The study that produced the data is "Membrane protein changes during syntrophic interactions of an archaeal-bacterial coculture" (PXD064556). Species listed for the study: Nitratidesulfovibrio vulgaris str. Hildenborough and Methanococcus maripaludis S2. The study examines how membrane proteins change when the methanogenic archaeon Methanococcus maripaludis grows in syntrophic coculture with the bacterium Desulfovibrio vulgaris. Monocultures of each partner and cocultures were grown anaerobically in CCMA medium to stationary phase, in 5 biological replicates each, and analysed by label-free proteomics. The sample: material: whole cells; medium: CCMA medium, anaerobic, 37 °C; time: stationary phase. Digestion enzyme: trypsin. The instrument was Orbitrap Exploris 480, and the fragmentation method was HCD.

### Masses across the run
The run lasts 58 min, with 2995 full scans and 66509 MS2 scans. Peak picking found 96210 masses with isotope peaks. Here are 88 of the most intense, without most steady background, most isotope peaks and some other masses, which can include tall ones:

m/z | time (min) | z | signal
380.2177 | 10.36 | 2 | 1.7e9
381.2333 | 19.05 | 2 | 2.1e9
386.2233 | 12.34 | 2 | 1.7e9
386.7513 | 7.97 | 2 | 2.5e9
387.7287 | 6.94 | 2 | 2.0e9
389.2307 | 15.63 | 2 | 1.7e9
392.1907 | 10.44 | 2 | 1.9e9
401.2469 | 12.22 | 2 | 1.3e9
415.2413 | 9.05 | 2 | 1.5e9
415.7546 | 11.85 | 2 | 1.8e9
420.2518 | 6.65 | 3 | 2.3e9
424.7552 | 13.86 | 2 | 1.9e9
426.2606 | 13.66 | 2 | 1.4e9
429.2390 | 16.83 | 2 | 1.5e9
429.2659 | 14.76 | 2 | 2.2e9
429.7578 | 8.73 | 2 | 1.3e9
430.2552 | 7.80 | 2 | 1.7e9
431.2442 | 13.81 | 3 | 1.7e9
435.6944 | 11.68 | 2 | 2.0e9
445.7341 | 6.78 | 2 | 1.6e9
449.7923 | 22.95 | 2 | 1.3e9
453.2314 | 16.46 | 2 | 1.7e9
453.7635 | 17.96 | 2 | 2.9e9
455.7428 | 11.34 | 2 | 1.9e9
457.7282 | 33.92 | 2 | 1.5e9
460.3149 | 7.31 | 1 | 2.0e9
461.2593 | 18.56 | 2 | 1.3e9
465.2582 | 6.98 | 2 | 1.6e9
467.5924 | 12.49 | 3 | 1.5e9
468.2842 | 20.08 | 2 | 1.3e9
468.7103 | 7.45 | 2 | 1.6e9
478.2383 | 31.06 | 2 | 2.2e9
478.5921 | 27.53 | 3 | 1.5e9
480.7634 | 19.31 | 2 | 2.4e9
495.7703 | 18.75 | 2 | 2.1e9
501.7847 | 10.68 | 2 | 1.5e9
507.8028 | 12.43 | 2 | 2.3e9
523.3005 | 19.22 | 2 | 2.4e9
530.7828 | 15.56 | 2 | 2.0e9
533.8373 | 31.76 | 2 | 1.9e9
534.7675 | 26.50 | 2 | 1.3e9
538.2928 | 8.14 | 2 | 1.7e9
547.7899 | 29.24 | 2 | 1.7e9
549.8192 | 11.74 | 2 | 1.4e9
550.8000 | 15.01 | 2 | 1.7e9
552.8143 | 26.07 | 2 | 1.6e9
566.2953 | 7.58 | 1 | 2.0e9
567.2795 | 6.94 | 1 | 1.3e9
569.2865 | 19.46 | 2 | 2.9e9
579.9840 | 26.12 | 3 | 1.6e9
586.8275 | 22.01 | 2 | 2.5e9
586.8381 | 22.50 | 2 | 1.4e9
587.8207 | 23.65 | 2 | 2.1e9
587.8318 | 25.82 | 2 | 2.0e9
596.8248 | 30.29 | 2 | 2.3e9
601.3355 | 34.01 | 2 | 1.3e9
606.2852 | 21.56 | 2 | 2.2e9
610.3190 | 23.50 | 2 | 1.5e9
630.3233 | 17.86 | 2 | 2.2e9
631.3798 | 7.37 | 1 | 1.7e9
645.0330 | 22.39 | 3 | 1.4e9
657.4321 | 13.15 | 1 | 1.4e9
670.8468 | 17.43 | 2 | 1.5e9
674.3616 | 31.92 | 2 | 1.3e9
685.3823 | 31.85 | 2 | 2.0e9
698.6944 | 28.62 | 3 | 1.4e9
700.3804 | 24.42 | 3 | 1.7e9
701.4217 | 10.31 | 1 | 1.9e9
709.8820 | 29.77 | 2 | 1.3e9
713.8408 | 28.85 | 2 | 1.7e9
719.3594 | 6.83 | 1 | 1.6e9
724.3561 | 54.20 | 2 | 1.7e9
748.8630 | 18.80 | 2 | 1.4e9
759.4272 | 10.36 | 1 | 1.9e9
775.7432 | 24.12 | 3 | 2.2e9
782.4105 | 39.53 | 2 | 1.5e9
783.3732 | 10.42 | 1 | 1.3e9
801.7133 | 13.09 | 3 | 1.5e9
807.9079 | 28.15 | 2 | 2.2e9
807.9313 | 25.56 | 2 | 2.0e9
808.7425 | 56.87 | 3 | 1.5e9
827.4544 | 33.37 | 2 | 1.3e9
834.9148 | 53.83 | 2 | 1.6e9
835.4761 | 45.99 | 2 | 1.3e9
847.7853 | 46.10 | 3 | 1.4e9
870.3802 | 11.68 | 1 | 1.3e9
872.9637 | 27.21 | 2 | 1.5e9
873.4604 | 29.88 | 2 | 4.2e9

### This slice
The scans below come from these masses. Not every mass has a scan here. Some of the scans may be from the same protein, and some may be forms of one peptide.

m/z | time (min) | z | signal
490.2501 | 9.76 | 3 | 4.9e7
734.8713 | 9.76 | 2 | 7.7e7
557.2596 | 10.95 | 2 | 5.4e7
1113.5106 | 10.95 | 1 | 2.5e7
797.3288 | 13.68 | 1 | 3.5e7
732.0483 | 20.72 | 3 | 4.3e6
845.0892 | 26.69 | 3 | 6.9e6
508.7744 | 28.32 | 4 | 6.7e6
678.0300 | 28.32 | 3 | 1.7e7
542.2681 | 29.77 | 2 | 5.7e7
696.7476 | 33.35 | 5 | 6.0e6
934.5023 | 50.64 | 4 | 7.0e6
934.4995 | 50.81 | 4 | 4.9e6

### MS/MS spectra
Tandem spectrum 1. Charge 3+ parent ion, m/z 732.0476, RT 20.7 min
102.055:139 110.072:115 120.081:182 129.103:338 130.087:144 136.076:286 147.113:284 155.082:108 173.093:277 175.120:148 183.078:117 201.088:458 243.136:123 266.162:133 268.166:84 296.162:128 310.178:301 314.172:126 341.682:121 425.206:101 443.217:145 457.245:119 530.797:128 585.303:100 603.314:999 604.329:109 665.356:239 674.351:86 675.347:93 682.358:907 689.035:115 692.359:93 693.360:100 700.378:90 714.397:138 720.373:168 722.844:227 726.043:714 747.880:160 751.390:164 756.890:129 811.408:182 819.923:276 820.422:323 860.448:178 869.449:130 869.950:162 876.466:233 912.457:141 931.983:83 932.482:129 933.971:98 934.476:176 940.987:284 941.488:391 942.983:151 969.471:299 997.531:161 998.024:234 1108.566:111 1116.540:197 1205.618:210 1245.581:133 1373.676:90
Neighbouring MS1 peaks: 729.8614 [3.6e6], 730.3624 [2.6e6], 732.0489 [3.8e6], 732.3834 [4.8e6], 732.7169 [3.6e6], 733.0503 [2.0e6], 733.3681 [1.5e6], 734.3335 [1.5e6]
Sequence: EAIELHKKEFGTEPGAFYK
How sure: 99%
Protein: High-affinity branched chain amino acid ABC transporter, periplasmic branched chain amino acid-binding protein (DVU_0547, Q72EN0, Nitratidesulfovibrio vulgaris)
Peak assignments: {"102.06": "a1", "110.07": "immonium H", "120.08": "immonium F", "129.10": "y1-H2O", "130.09": "y1-NH3", "136.08": "immonium Y", "147.11": "y1", "155.08": "internal-PG", "173.09": "a2", "183.08": "b2-H2O", "201.09": "b2", "243.14": "internal-IE", "266.16": "internal-HK", "296.16": "b3-H2O", "310.18": "y2", "314.17": "b3", "341.68": "y6^2", "425.21": "b4-H2O", "443.22": "b4", "457.25": "y3", "530.80": "b9-H2O^2", "585.30": "y5", "604.33": "b10-H2O^2", "665.36": "y17^3", "675.35": "b6-H2O", "682.36": "y6", "689.04": "y18^3", "693.36": "b6", "726.04": "p-H2O^3", "747.88": "b13-H2O^2", "751.39": "y13^2", "756.89": "b13^2", "811.41": "y7", "819.92": "y14^2", "820.42": "y14^2 isotope", "860.45": "b16-H2O^2", "869.45": "b16^2", "869.95": "b16^2 isotope", "876.47": "y15^2", "912.46": "y8", "931.98": "y16-H2O^2", "932.48": "y16-H2O^2 isotope", "933.97": "b17-H2O^2", "934.48": "b17-NH3^2", "940.99": "y16^2", "941.49": "y16^2 isotope", "942.98": "b17^2", "969.47": "y9", "997.53": "y17^2", "998.02": "y17^2 isotope", "1116.54": "y10", "1245.58": "y11", "1373.68": "y12"}

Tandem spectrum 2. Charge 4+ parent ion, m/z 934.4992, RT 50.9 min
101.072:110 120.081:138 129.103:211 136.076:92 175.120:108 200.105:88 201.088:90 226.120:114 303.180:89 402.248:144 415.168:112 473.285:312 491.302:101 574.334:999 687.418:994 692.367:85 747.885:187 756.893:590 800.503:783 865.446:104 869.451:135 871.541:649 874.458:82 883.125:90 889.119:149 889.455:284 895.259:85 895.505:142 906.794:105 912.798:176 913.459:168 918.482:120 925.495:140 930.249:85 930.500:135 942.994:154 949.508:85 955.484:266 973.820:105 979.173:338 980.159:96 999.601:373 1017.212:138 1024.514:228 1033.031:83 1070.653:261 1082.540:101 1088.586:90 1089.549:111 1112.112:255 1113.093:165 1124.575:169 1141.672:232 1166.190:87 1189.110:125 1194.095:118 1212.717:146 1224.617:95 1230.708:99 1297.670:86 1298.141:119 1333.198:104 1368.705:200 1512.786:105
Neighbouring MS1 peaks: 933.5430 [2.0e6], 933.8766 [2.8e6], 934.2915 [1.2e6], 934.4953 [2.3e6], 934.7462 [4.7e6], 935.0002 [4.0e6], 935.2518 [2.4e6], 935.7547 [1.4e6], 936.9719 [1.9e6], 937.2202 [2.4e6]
Relative to scan 1, the neutral mass is about 1540.85 Da heavier. Recurring here: that scan's b2, b13^2, b16^2 and b17^2. Shifted by that mass, divided by the ion's charge: that scan's y6^2 to 1112.11 (y21^2 here).
Sequence: EAIELHKKEFGTEPGAFYKEAFAAAQALLTAVQR
How sure: 99%
Protein: High-affinity branched chain amino acid ABC transporter, periplasmic branched chain amino acid-binding protein (DVU_0547, Q72EN0, Nitratidesulfovibrio vulgaris)
Peak assignments: {"101.07": "immonium Q", "120.08": "immonium F", "136.08": "immonium Y", "175.12": "y1", "200.11": "internal-AQ", "201.09": "b2", "226.12": "internal-PGA", "303.18": "y2", "402.25": "y3", "473.29": "y4", "491.30": "y9-H2O^2", "574.33": "y5", "687.42": "y6", "692.37": "b12^2", "747.89": "b13-H2O^2", "756.89": "b13^2", "800.50": "y7", "865.45": "b23^3", "869.45": "b16^2", "871.54": "y8", "889.12": "b24^3", "889.46": "b24^3 isotope", "912.80": "b25^3", "930.25": "p-NH3^4", "930.50": "p-NH3^4 isotope", "942.99": "b17^2", "955.48": "b26^3", "979.17": "b27^3", "999.60": "y9", "1024.51": "b18^2", "1112.11": "y21^2", "1141.67": "y11", "1212.72": "y12", "1297.67": "b23^2", "1368.71": "b25^2", "1512.79": "b13"}

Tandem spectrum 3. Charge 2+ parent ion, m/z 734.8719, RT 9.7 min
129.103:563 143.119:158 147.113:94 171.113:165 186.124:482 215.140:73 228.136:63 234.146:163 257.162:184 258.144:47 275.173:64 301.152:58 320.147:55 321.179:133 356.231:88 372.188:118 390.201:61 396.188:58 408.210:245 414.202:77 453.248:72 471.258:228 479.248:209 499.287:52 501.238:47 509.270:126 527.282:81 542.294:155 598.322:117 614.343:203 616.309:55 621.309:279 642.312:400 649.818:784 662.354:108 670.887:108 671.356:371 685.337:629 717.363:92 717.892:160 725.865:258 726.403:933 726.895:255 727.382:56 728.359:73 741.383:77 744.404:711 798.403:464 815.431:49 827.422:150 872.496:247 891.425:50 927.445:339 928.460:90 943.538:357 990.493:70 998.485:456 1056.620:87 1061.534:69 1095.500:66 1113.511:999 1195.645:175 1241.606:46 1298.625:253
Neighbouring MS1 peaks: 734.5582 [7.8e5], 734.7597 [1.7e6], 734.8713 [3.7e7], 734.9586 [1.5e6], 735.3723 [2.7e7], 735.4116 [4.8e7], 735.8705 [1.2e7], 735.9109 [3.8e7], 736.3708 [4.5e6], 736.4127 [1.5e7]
Sequence: VAGKDAEGVYASSSK
How sure: 99%
Protein: High-affinity branched chain amino acid ABC transporter, periplasmic branched chain amino acid-binding protein (DVU_0547, Q72EN0, Nitratidesulfovibrio vulgaris)
Peak assignments: {"129.10": "y1-H2O", "143.12": "a2", "147.11": "y1", "171.11": "b2", "186.12": "internal-GK", "228.14": "b3", "234.15": "y2", "257.16": "internal-AGK", "301.15": "internal-GKD", "321.18": "y3", "356.23": "b4", "372.19": "internal-AGKD", "390.20": "y4-H2O", "408.21": "y4", "453.25": "b5-H2O", "471.26": "b5", "479.25": "y5", "542.29": "b6", "621.31": "y12^2", "642.31": "y6", "649.82": "y13^2", "685.34": "y14^2", "725.87": "p-H2O^2", "728.36": "b8", "741.38": "y7", "798.40": "y8", "827.42": "b9", "927.45": "y9", "990.49": "b10", "998.49": "y10", "1061.53": "b11", "1095.50": "y11-H2O", "1113.51": "y11", "1241.61": "y12", "1298.63": "y13"}
Probably mixed in: ELGNLAKPTRDQK [z=2] - y2 275.17, b4 414.20, b5 527.28, b6 598.32, y6 744.40, y7 872.50, y8 943.54, y9 1056.62, b11 1195.65

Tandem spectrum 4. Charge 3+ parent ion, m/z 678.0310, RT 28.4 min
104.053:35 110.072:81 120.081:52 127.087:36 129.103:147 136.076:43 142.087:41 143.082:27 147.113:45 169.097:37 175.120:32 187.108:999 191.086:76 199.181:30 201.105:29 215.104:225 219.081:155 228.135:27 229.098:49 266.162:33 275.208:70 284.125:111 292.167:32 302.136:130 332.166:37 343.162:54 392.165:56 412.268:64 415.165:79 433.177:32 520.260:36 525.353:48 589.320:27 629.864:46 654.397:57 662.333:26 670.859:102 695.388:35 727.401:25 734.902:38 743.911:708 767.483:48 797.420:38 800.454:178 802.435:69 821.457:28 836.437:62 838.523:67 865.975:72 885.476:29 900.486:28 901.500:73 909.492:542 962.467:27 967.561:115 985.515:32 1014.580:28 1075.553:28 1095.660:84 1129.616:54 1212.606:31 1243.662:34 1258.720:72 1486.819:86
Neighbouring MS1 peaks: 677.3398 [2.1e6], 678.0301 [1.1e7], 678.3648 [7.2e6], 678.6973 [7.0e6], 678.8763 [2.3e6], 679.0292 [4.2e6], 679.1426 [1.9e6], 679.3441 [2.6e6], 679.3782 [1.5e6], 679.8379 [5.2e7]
Sequence: DVSMLPMYKEAIELHKK
How sure: 99%
Protein: High-affinity branched chain amino acid ABC transporter, periplasmic branched chain amino acid-binding protein (DVU_0547, Q72EN0, Nitratidesulfovibrio vulgaris)
Peak assignments: {"104.05": "immonium M", "110.07": "immonium H", "129.10": "y1-H2O", "136.08": "immonium Y", "147.11": "y1", "187.11": "a2", "191.09": "internal-SM-CO", "215.10": "b2", "219.08": "internal-SM", "266.16": "internal-HK", "275.21": "y2", "284.13": "b3-H2O", "292.17": "internal-YK", "302.14": "b3", "332.17": "internal-SML", "392.17": "internal-PMY", "412.27": "y3", "415.17": "b4-H2O", "433.18": "b4", "520.26": "internal-PMYK", "525.35": "y4", "629.86": "y10^2", "654.40": "y5", "695.39": "y11^2", "734.90": "y12-H2O^2", "743.91": "y12^2", "767.48": "y6", "800.45": "y13^2", "838.52": "y7", "865.98": "y14^2", "900.49": "y15-H2O^2", "909.49": "y15^2", "967.56": "y8", "1095.66": "y9", "1258.72": "y10", "1486.82": "y12"}
Probably mixed in: INDLVNVAIEEK [z=2] - b2 228.14, b3 343.16, y5 589.32, y7 802.44, y8 901.50, y10 1129.62, y11 1243.66

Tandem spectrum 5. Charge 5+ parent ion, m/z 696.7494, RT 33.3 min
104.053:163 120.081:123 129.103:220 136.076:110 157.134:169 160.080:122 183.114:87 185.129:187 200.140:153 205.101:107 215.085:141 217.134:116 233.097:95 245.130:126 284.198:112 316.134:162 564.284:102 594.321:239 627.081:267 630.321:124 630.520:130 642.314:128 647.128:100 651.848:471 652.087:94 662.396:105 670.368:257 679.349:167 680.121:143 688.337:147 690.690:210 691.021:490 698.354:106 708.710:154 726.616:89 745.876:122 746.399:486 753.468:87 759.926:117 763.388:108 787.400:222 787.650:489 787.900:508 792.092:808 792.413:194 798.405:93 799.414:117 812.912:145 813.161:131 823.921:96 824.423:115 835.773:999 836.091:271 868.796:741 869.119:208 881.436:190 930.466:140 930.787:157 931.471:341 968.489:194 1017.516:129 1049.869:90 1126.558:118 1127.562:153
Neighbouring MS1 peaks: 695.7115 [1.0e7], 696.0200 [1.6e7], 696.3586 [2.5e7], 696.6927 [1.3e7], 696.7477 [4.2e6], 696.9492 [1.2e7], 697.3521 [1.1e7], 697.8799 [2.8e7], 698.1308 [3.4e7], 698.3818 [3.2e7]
Sequence: MTTPFISDDGVKDDTFIKVAGKDAEGVYASSSK
How sure: 60%
Protein: High-affinity branched chain amino acid ABC transporter, periplasmic branched chain amino acid-binding protein (DVU_0547, Q72EN0, Nitratidesulfovibrio vulgaris), if the peptide is right
Peak assignments: {"104.05": "immonium M", "120.08": "immonium F", "129.10": "y1-H2O", "136.08": "immonium Y", "205.10": "a2", "215.09": "b2-H2O", "233.10": "b2", "316.13": "b3-H2O", "642.31": "y6", "798.41": "y8", "930.47": "y27^3"}

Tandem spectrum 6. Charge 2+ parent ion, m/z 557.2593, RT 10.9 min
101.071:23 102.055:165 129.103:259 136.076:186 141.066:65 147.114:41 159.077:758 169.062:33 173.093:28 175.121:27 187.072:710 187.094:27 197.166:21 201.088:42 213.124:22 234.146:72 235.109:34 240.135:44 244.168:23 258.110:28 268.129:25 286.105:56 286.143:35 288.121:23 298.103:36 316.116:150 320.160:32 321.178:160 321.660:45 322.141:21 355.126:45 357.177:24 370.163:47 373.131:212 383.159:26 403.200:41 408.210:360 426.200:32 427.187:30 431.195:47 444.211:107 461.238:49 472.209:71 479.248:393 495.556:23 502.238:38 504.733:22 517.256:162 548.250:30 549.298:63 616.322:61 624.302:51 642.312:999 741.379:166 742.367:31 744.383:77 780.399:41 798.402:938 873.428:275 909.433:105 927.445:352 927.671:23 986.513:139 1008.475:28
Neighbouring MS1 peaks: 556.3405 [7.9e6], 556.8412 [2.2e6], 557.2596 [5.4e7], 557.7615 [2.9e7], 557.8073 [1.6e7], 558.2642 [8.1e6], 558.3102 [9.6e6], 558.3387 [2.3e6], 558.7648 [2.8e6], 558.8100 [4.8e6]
Relative to scan 3, the neutral mass is about 355.23 Da lighter. Recurring here: that scan's y2, y3, y4, y5, y6, y7, y8 and y9. Shifted by that mass: scan 3's b6 to 187.07 (b2 here), b9 to 472.21 (b5 here).
Sequence: DAEGVYASSSK
How sure: 99%
Protein: High-affinity branched chain amino acid ABC transporter, periplasmic branched chain amino acid-binding protein (DVU_0547, Q72EN0, Nitratidesulfovibrio vulgaris)
Peak assignments: {"102.06": "immonium E", "129.10": "y1-H2O", "136.08": "immonium Y", "147.11": "y1", "159.08": "a2", "169.06": "b2-H2O", "173.09": "internal-AE-CO", "187.07": "b2", "201.09": "internal-AE", "234.15": "y2", "235.11": "internal-YA", "258.11": "internal-AEG", "268.13": "internal-EGV-H2O", "286.14": "internal-EGV", "288.12": "a3", "298.10": "b3-H2O", "316.12": "b3", "320.16": "internal-GVY", "321.18": "y3", "321.66": "y6^2", "322.14": "internal-YAS", "355.13": "b4-H2O", "357.18": "internal-AEGV", "408.21": "y4", "444.21": "a5", "461.24": "y5-H2O", "472.21": "b5", "479.25": "y5", "548.25": "p-H2O^2", "624.30": "y6-H2O", "642.31": "y6", "741.38": "y7", "780.40": "y8-H2O", "798.40": "y8", "909.43": "y9-H2O", "927.45": "y9"}
Probably mixed in: KIEQVPMNR [z=2] - y1 175.12, y4 517.26, y5 616.32, y6 744.38, y7 873.43, y8 986.51

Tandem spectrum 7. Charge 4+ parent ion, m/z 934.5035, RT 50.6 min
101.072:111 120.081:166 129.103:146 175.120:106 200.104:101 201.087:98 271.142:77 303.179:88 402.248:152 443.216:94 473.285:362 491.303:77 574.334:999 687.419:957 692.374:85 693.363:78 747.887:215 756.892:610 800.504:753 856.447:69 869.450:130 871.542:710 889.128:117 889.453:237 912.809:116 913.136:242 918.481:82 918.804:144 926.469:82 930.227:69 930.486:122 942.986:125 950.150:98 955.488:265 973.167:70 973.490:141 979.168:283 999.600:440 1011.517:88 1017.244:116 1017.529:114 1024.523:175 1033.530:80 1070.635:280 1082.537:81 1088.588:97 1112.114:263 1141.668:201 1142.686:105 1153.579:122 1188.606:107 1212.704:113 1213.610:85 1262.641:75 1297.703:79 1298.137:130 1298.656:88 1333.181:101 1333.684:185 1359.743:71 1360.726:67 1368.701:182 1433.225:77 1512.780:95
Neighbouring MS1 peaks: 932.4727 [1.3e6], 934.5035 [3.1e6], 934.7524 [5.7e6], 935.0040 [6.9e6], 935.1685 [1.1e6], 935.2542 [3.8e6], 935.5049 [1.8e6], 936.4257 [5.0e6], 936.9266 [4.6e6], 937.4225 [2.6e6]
Same precursor as scan 2 and at about the same time. Recurring here: that scan's y5, y6, y7, y8, y9, y11, y12 and y21^2.
Sequence: EAIELHKKEFGTEPGAFYKEAFAAAQALLTAVQR
How sure: 99%
Protein: High-affinity branched chain amino acid ABC transporter, periplasmic branched chain amino acid-binding protein (DVU_0547, Q72EN0, Nitratidesulfovibrio vulgaris)
Peak assignments: {"101.07": "immonium Q", "120.08": "immonium F", "175.12": "y1", "200.10": "internal-AQ", "201.09": "b2", "271.14": "internal-AAQ", "303.18": "y2", "402.25": "y3", "443.22": "b4", "473.29": "y4", "491.30": "y9-H2O^2", "574.33": "y5", "687.42": "y6", "692.37": "b12^2", "693.36": "b6", "747.89": "b13-H2O^2", "756.89": "b13^2", "800.50": "y7", "869.45": "b16^2", "871.54": "y8", "889.13": "b24^3", "912.81": "b25^3", "913.14": "b25^3 isotope", "942.99": "b17^2", "955.49": "b26^3", "979.17": "b27^3", "999.60": "y9", "1024.52": "b18^2", "1070.64": "y10", "1112.11": "y21^2", "1141.67": "y11", "1188.61": "b21^2", "1212.70": "y12", "1333.18": "b24^2", "1333.68": "b24^2 isotope", "1368.70": "b25^2", "1512.78": "b13"}

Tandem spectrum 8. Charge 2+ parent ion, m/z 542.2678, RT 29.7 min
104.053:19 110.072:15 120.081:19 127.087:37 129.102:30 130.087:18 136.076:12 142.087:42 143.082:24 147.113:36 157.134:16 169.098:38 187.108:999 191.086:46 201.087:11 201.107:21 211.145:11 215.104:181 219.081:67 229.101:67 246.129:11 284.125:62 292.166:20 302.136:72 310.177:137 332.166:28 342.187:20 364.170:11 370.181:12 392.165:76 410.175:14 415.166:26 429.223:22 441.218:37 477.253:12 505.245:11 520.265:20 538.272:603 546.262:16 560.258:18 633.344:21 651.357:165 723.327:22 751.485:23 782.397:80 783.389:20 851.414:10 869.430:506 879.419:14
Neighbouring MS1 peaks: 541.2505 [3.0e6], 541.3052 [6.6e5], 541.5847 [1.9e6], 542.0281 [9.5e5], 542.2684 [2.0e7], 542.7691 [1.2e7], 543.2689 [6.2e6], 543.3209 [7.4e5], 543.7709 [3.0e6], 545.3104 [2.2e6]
Relative to scan 4, this peptide measures about 948.55 Da lighter. Shared peaks include that scan's b2, b3 and y1. Moved by the same mass: scan 4's y10 to 310.18 (y2 here), y12 to 538.27 (y4 here).
Sequence: DVSMLPMYK
How sure: 99%
Protein: High-affinity branched chain amino acid ABC transporter, periplasmic branched chain amino acid-binding protein (DVU_0547, Q72EN0, Nitratidesulfovibrio vulgaris)
Peak assignments: {"104.05": "immonium M", "129.10": "y1-H2O", "130.09": "y1-NH3", "136.08": "immonium Y", "147.11": "y1", "187.11": "a2", "191.09": "internal-SM-CO", "201.11": "internal-PM-CO", "211.15": "internal-LP", "215.10": "b2", "219.08": "internal-SM", "229.10": "internal-PM", "284.13": "b3-H2O", "292.17": "y2-H2O", "302.14": "b3", "310.18": "y2", "332.17": "internal-SML", "342.19": "internal-MLP", "392.17": "internal-PMY", "415.17": "b4-H2O", "441.22": "y3", "520.27": "y4-H2O", "538.27": "y4", "546.26": "b5", "651.36": "y5", "782.40": "y6", "851.41": "y7-H2O", "869.43": "y7"}

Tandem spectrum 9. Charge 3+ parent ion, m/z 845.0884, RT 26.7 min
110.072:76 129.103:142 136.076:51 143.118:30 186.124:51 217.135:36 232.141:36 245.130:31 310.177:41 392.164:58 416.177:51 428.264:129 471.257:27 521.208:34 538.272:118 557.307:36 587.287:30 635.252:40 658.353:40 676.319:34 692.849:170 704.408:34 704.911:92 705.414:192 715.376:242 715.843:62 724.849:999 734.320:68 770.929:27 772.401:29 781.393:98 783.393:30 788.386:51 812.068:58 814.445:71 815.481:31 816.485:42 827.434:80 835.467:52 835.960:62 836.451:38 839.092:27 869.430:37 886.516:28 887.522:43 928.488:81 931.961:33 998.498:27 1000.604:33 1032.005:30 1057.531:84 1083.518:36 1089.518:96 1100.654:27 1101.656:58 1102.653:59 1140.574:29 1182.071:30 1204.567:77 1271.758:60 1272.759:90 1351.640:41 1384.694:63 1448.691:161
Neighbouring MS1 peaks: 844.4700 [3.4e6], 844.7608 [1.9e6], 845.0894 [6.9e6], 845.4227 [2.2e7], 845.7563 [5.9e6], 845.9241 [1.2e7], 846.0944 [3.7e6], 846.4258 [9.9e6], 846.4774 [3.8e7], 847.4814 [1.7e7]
Compared with scan 3, the neutral mass is about 1064.51 Da heavier. Recurring here: scan 3's b5 and b9. Shifted by that mass, divided by the ion's charge: scan 3's y13^2 to 1182.07 (y22^2 here).
Sequence: VAGKDAEGVYASSSKDVSMLPMYK
How sure: 90%
Protein: High-affinity branched chain amino acid ABC transporter, periplasmic branched chain amino acid-binding protein (DVU_0547, Q72EN0, Nitratidesulfovibrio vulgaris)
Peak assignments: {"129.10": "y1-H2O", "136.08": "immonium Y", "143.12": "a2", "310.18": "y2", "471.26": "b5", "538.27": "y4", "783.39": "b16^2", "788.39": "y22^3", "812.07": "y23^3", "827.43": "b9", "839.09": "p-H2O^3", "869.43": "y7", "931.96": "y17^2", "998.50": "b20^2", "1032.01": "y19^2", "1083.52": "y9", "1089.52": "y20^2", "1182.07": "y22^2"}
Probably mixed in: GAIPFM(ox)ENVGTEPVGR [z=2] - y2 232.14, y4 428.26, y5 557.31, y6 658.35, y7 715.38, y8 814.45, y9 928.49, y10 1057.53, y11 1204.57, y12 1351.64, y13 1448.69

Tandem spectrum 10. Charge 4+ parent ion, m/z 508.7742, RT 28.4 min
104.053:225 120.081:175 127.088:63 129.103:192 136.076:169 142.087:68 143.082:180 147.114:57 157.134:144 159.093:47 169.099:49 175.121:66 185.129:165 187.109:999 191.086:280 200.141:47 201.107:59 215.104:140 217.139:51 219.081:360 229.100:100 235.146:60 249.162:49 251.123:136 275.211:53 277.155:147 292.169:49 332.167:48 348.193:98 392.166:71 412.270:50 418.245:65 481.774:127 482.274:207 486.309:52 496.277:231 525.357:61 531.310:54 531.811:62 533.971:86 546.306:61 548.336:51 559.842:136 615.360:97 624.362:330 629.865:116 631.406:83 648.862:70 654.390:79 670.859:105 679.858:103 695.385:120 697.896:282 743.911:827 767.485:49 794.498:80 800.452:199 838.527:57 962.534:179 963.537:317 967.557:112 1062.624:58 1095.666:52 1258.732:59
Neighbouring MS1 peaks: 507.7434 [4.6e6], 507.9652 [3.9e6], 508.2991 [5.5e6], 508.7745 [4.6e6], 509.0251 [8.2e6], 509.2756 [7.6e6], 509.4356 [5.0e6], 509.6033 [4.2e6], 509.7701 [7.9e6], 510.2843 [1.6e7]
The same neutral mass as scan 4, in a different charge state and at about the same time. The peaks in common include scan 4's y7, y8, y9, y10, y10^2, y11^2, y12^2 and y13^2.
Sequence: DVSMLPMYKEAIELHKK
How sure: 99%
Protein: High-affinity branched chain amino acid ABC transporter, periplasmic branched chain amino acid-binding protein (DVU_0547, Q72EN0, Nitratidesulfovibrio vulgaris)
Peak assignments: {"104.05": "immonium M", "129.10": "y1-H2O", "136.08": "immonium Y", "147.11": "y1", "157.13": "internal-AI-CO", "185.13": "internal-AI", "187.11": "a2", "191.09": "internal-SM-CO", "201.11": "internal-PM-CO", "215.10": "b2", "219.08": "internal-SM", "229.10": "internal-PM", "275.21": "y2", "292.17": "internal-YK", "332.17": "internal-SML", "392.17": "internal-PMY", "412.27": "y3", "496.28": "y12^3", "525.36": "y4", "533.97": "y13^3", "548.34": "y9^2", "629.87": "y10^2", "654.39": "y5", "695.39": "y11^2", "743.91": "y12^2", "767.49": "y6", "800.45": "y13^2", "838.53": "y7", "967.56": "y8", "1095.67": "y9", "1258.73": "y10"}

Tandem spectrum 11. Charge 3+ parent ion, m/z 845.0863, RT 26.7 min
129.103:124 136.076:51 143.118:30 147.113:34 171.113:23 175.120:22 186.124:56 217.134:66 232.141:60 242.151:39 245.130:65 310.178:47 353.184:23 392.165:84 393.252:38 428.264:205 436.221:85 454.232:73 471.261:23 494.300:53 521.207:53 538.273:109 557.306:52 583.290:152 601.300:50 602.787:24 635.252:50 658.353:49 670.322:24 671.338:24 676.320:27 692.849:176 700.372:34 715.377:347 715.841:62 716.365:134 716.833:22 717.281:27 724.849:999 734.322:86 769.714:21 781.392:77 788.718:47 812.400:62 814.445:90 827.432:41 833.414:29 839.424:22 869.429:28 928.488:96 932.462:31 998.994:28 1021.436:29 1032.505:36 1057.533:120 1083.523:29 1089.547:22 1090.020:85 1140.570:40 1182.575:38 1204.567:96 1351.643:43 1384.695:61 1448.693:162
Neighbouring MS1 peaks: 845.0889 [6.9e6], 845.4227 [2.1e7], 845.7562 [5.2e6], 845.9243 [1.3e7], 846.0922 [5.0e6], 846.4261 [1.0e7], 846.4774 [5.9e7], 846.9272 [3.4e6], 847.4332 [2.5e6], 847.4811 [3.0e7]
The same precursor as scan 9 and at about the same time. The peaks in common include that scan's b5, b9, y2, y4, y7 and y9.
Sequence: VAGKDAEGVYASSSKDVSMLPMYK
How sure: 90%
Protein: High-affinity branched chain amino acid ABC transporter, periplasmic branched chain amino acid-binding protein (DVU_0547, Q72EN0, Nitratidesulfovibrio vulgaris)
Peak assignments: {"129.10": "y1-H2O", "136.08": "immonium Y", "143.12": "a2", "147.11": "y1", "171.11": "b2", "310.18": "y2", "454.23": "b5-NH3", "471.26": "b5", "538.27": "y4", "671.34": "b7", "827.43": "b9", "869.43": "y7", "1083.52": "y9"}
Probably mixed in: GAIPFM(ox)ENVGTEPVGR [z=2] - y1 175.12, y2 232.14, b3 242.15, y4 428.26, y5 557.31, y6 658.35, y7 715.38, y8 814.45, y9 928.49, y10 1057.53, y11 1204.57, y12 1351.64, y13 1448.69

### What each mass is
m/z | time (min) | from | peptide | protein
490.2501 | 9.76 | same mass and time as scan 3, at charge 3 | VAGKDAEGVYASSSK | High-affinity branched chain amino acid ABC transporter, periplasmic branched chain amino acid-binding protein (Q72EN0)
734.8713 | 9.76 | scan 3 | VAGKDAEGVYASSSK | High-affinity branched chain amino acid ABC transporter, periplasmic branched chain amino acid-binding protein (Q72EN0)
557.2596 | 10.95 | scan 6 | DAEGVYASSSK | High-affinity branched chain amino acid ABC transporter, periplasmic branched chain amino acid-binding protein (Q72EN0)
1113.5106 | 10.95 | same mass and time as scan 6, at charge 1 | DAEGVYASSSK | High-affinity branched chain amino acid ABC transporter, periplasmic branched chain amino acid-binding protein (Q72EN0)
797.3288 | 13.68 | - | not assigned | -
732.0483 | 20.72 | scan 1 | EAIELHKKEFGTEPGAFYK | High-affinity branched chain amino acid ABC transporter, periplasmic branched chain amino acid-binding protein (Q72EN0)
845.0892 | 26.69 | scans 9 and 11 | VAGKDAEGVYASSSKDVSMLPMYK | High-affinity branched chain amino acid ABC transporter, periplasmic branched chain amino acid-binding protein (Q72EN0)
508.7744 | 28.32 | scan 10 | DVSMLPMYKEAIELHKK | High-affinity branched chain amino acid ABC transporter, periplasmic branched chain amino acid-binding protein (Q72EN0)
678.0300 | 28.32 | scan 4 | DVSMLPMYKEAIELHKK | High-affinity branched chain amino acid ABC transporter, periplasmic branched chain amino acid-binding protein (Q72EN0)
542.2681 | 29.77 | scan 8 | DVSMLPMYK | High-affinity branched chain amino acid ABC transporter, periplasmic branched chain amino acid-binding protein (Q72EN0)
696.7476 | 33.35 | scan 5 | MTTPFISDDGVKDDTFIKVAGKDAEGVYASSSK (uncertain) | High-affinity branched chain amino acid ABC transporter, periplasmic branched chain amino acid-binding protein (Q72EN0), if the peptide is right
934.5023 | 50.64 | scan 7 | EAIELHKKEFGTEPGAFYKEAFAAAQALLTAVQR | High-affinity branched chain amino acid ABC transporter, periplasmic branched chain amino acid-binding protein (Q72EN0)
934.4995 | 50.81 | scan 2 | EAIELHKKEFGTEPGAFYKEAFAAAQALLTAVQR | High-affinity branched chain amino acid ABC transporter, periplasmic branched chain amino acid-binding protein (Q72EN0)

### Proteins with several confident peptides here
- Scans 1, 2, 3, 4, 6, 7, 8, 9, 10 and 11: 7 peptides of High-affinity branched chain amino acid ABC transporter, periplasmic branched chain amino acid-binding protein (DVU_0547, Q72EN0, Nitratidesulfovibrio vulgaris). These scans cover residues 263-320 of its 372 residues. Scan 5 may belong here too.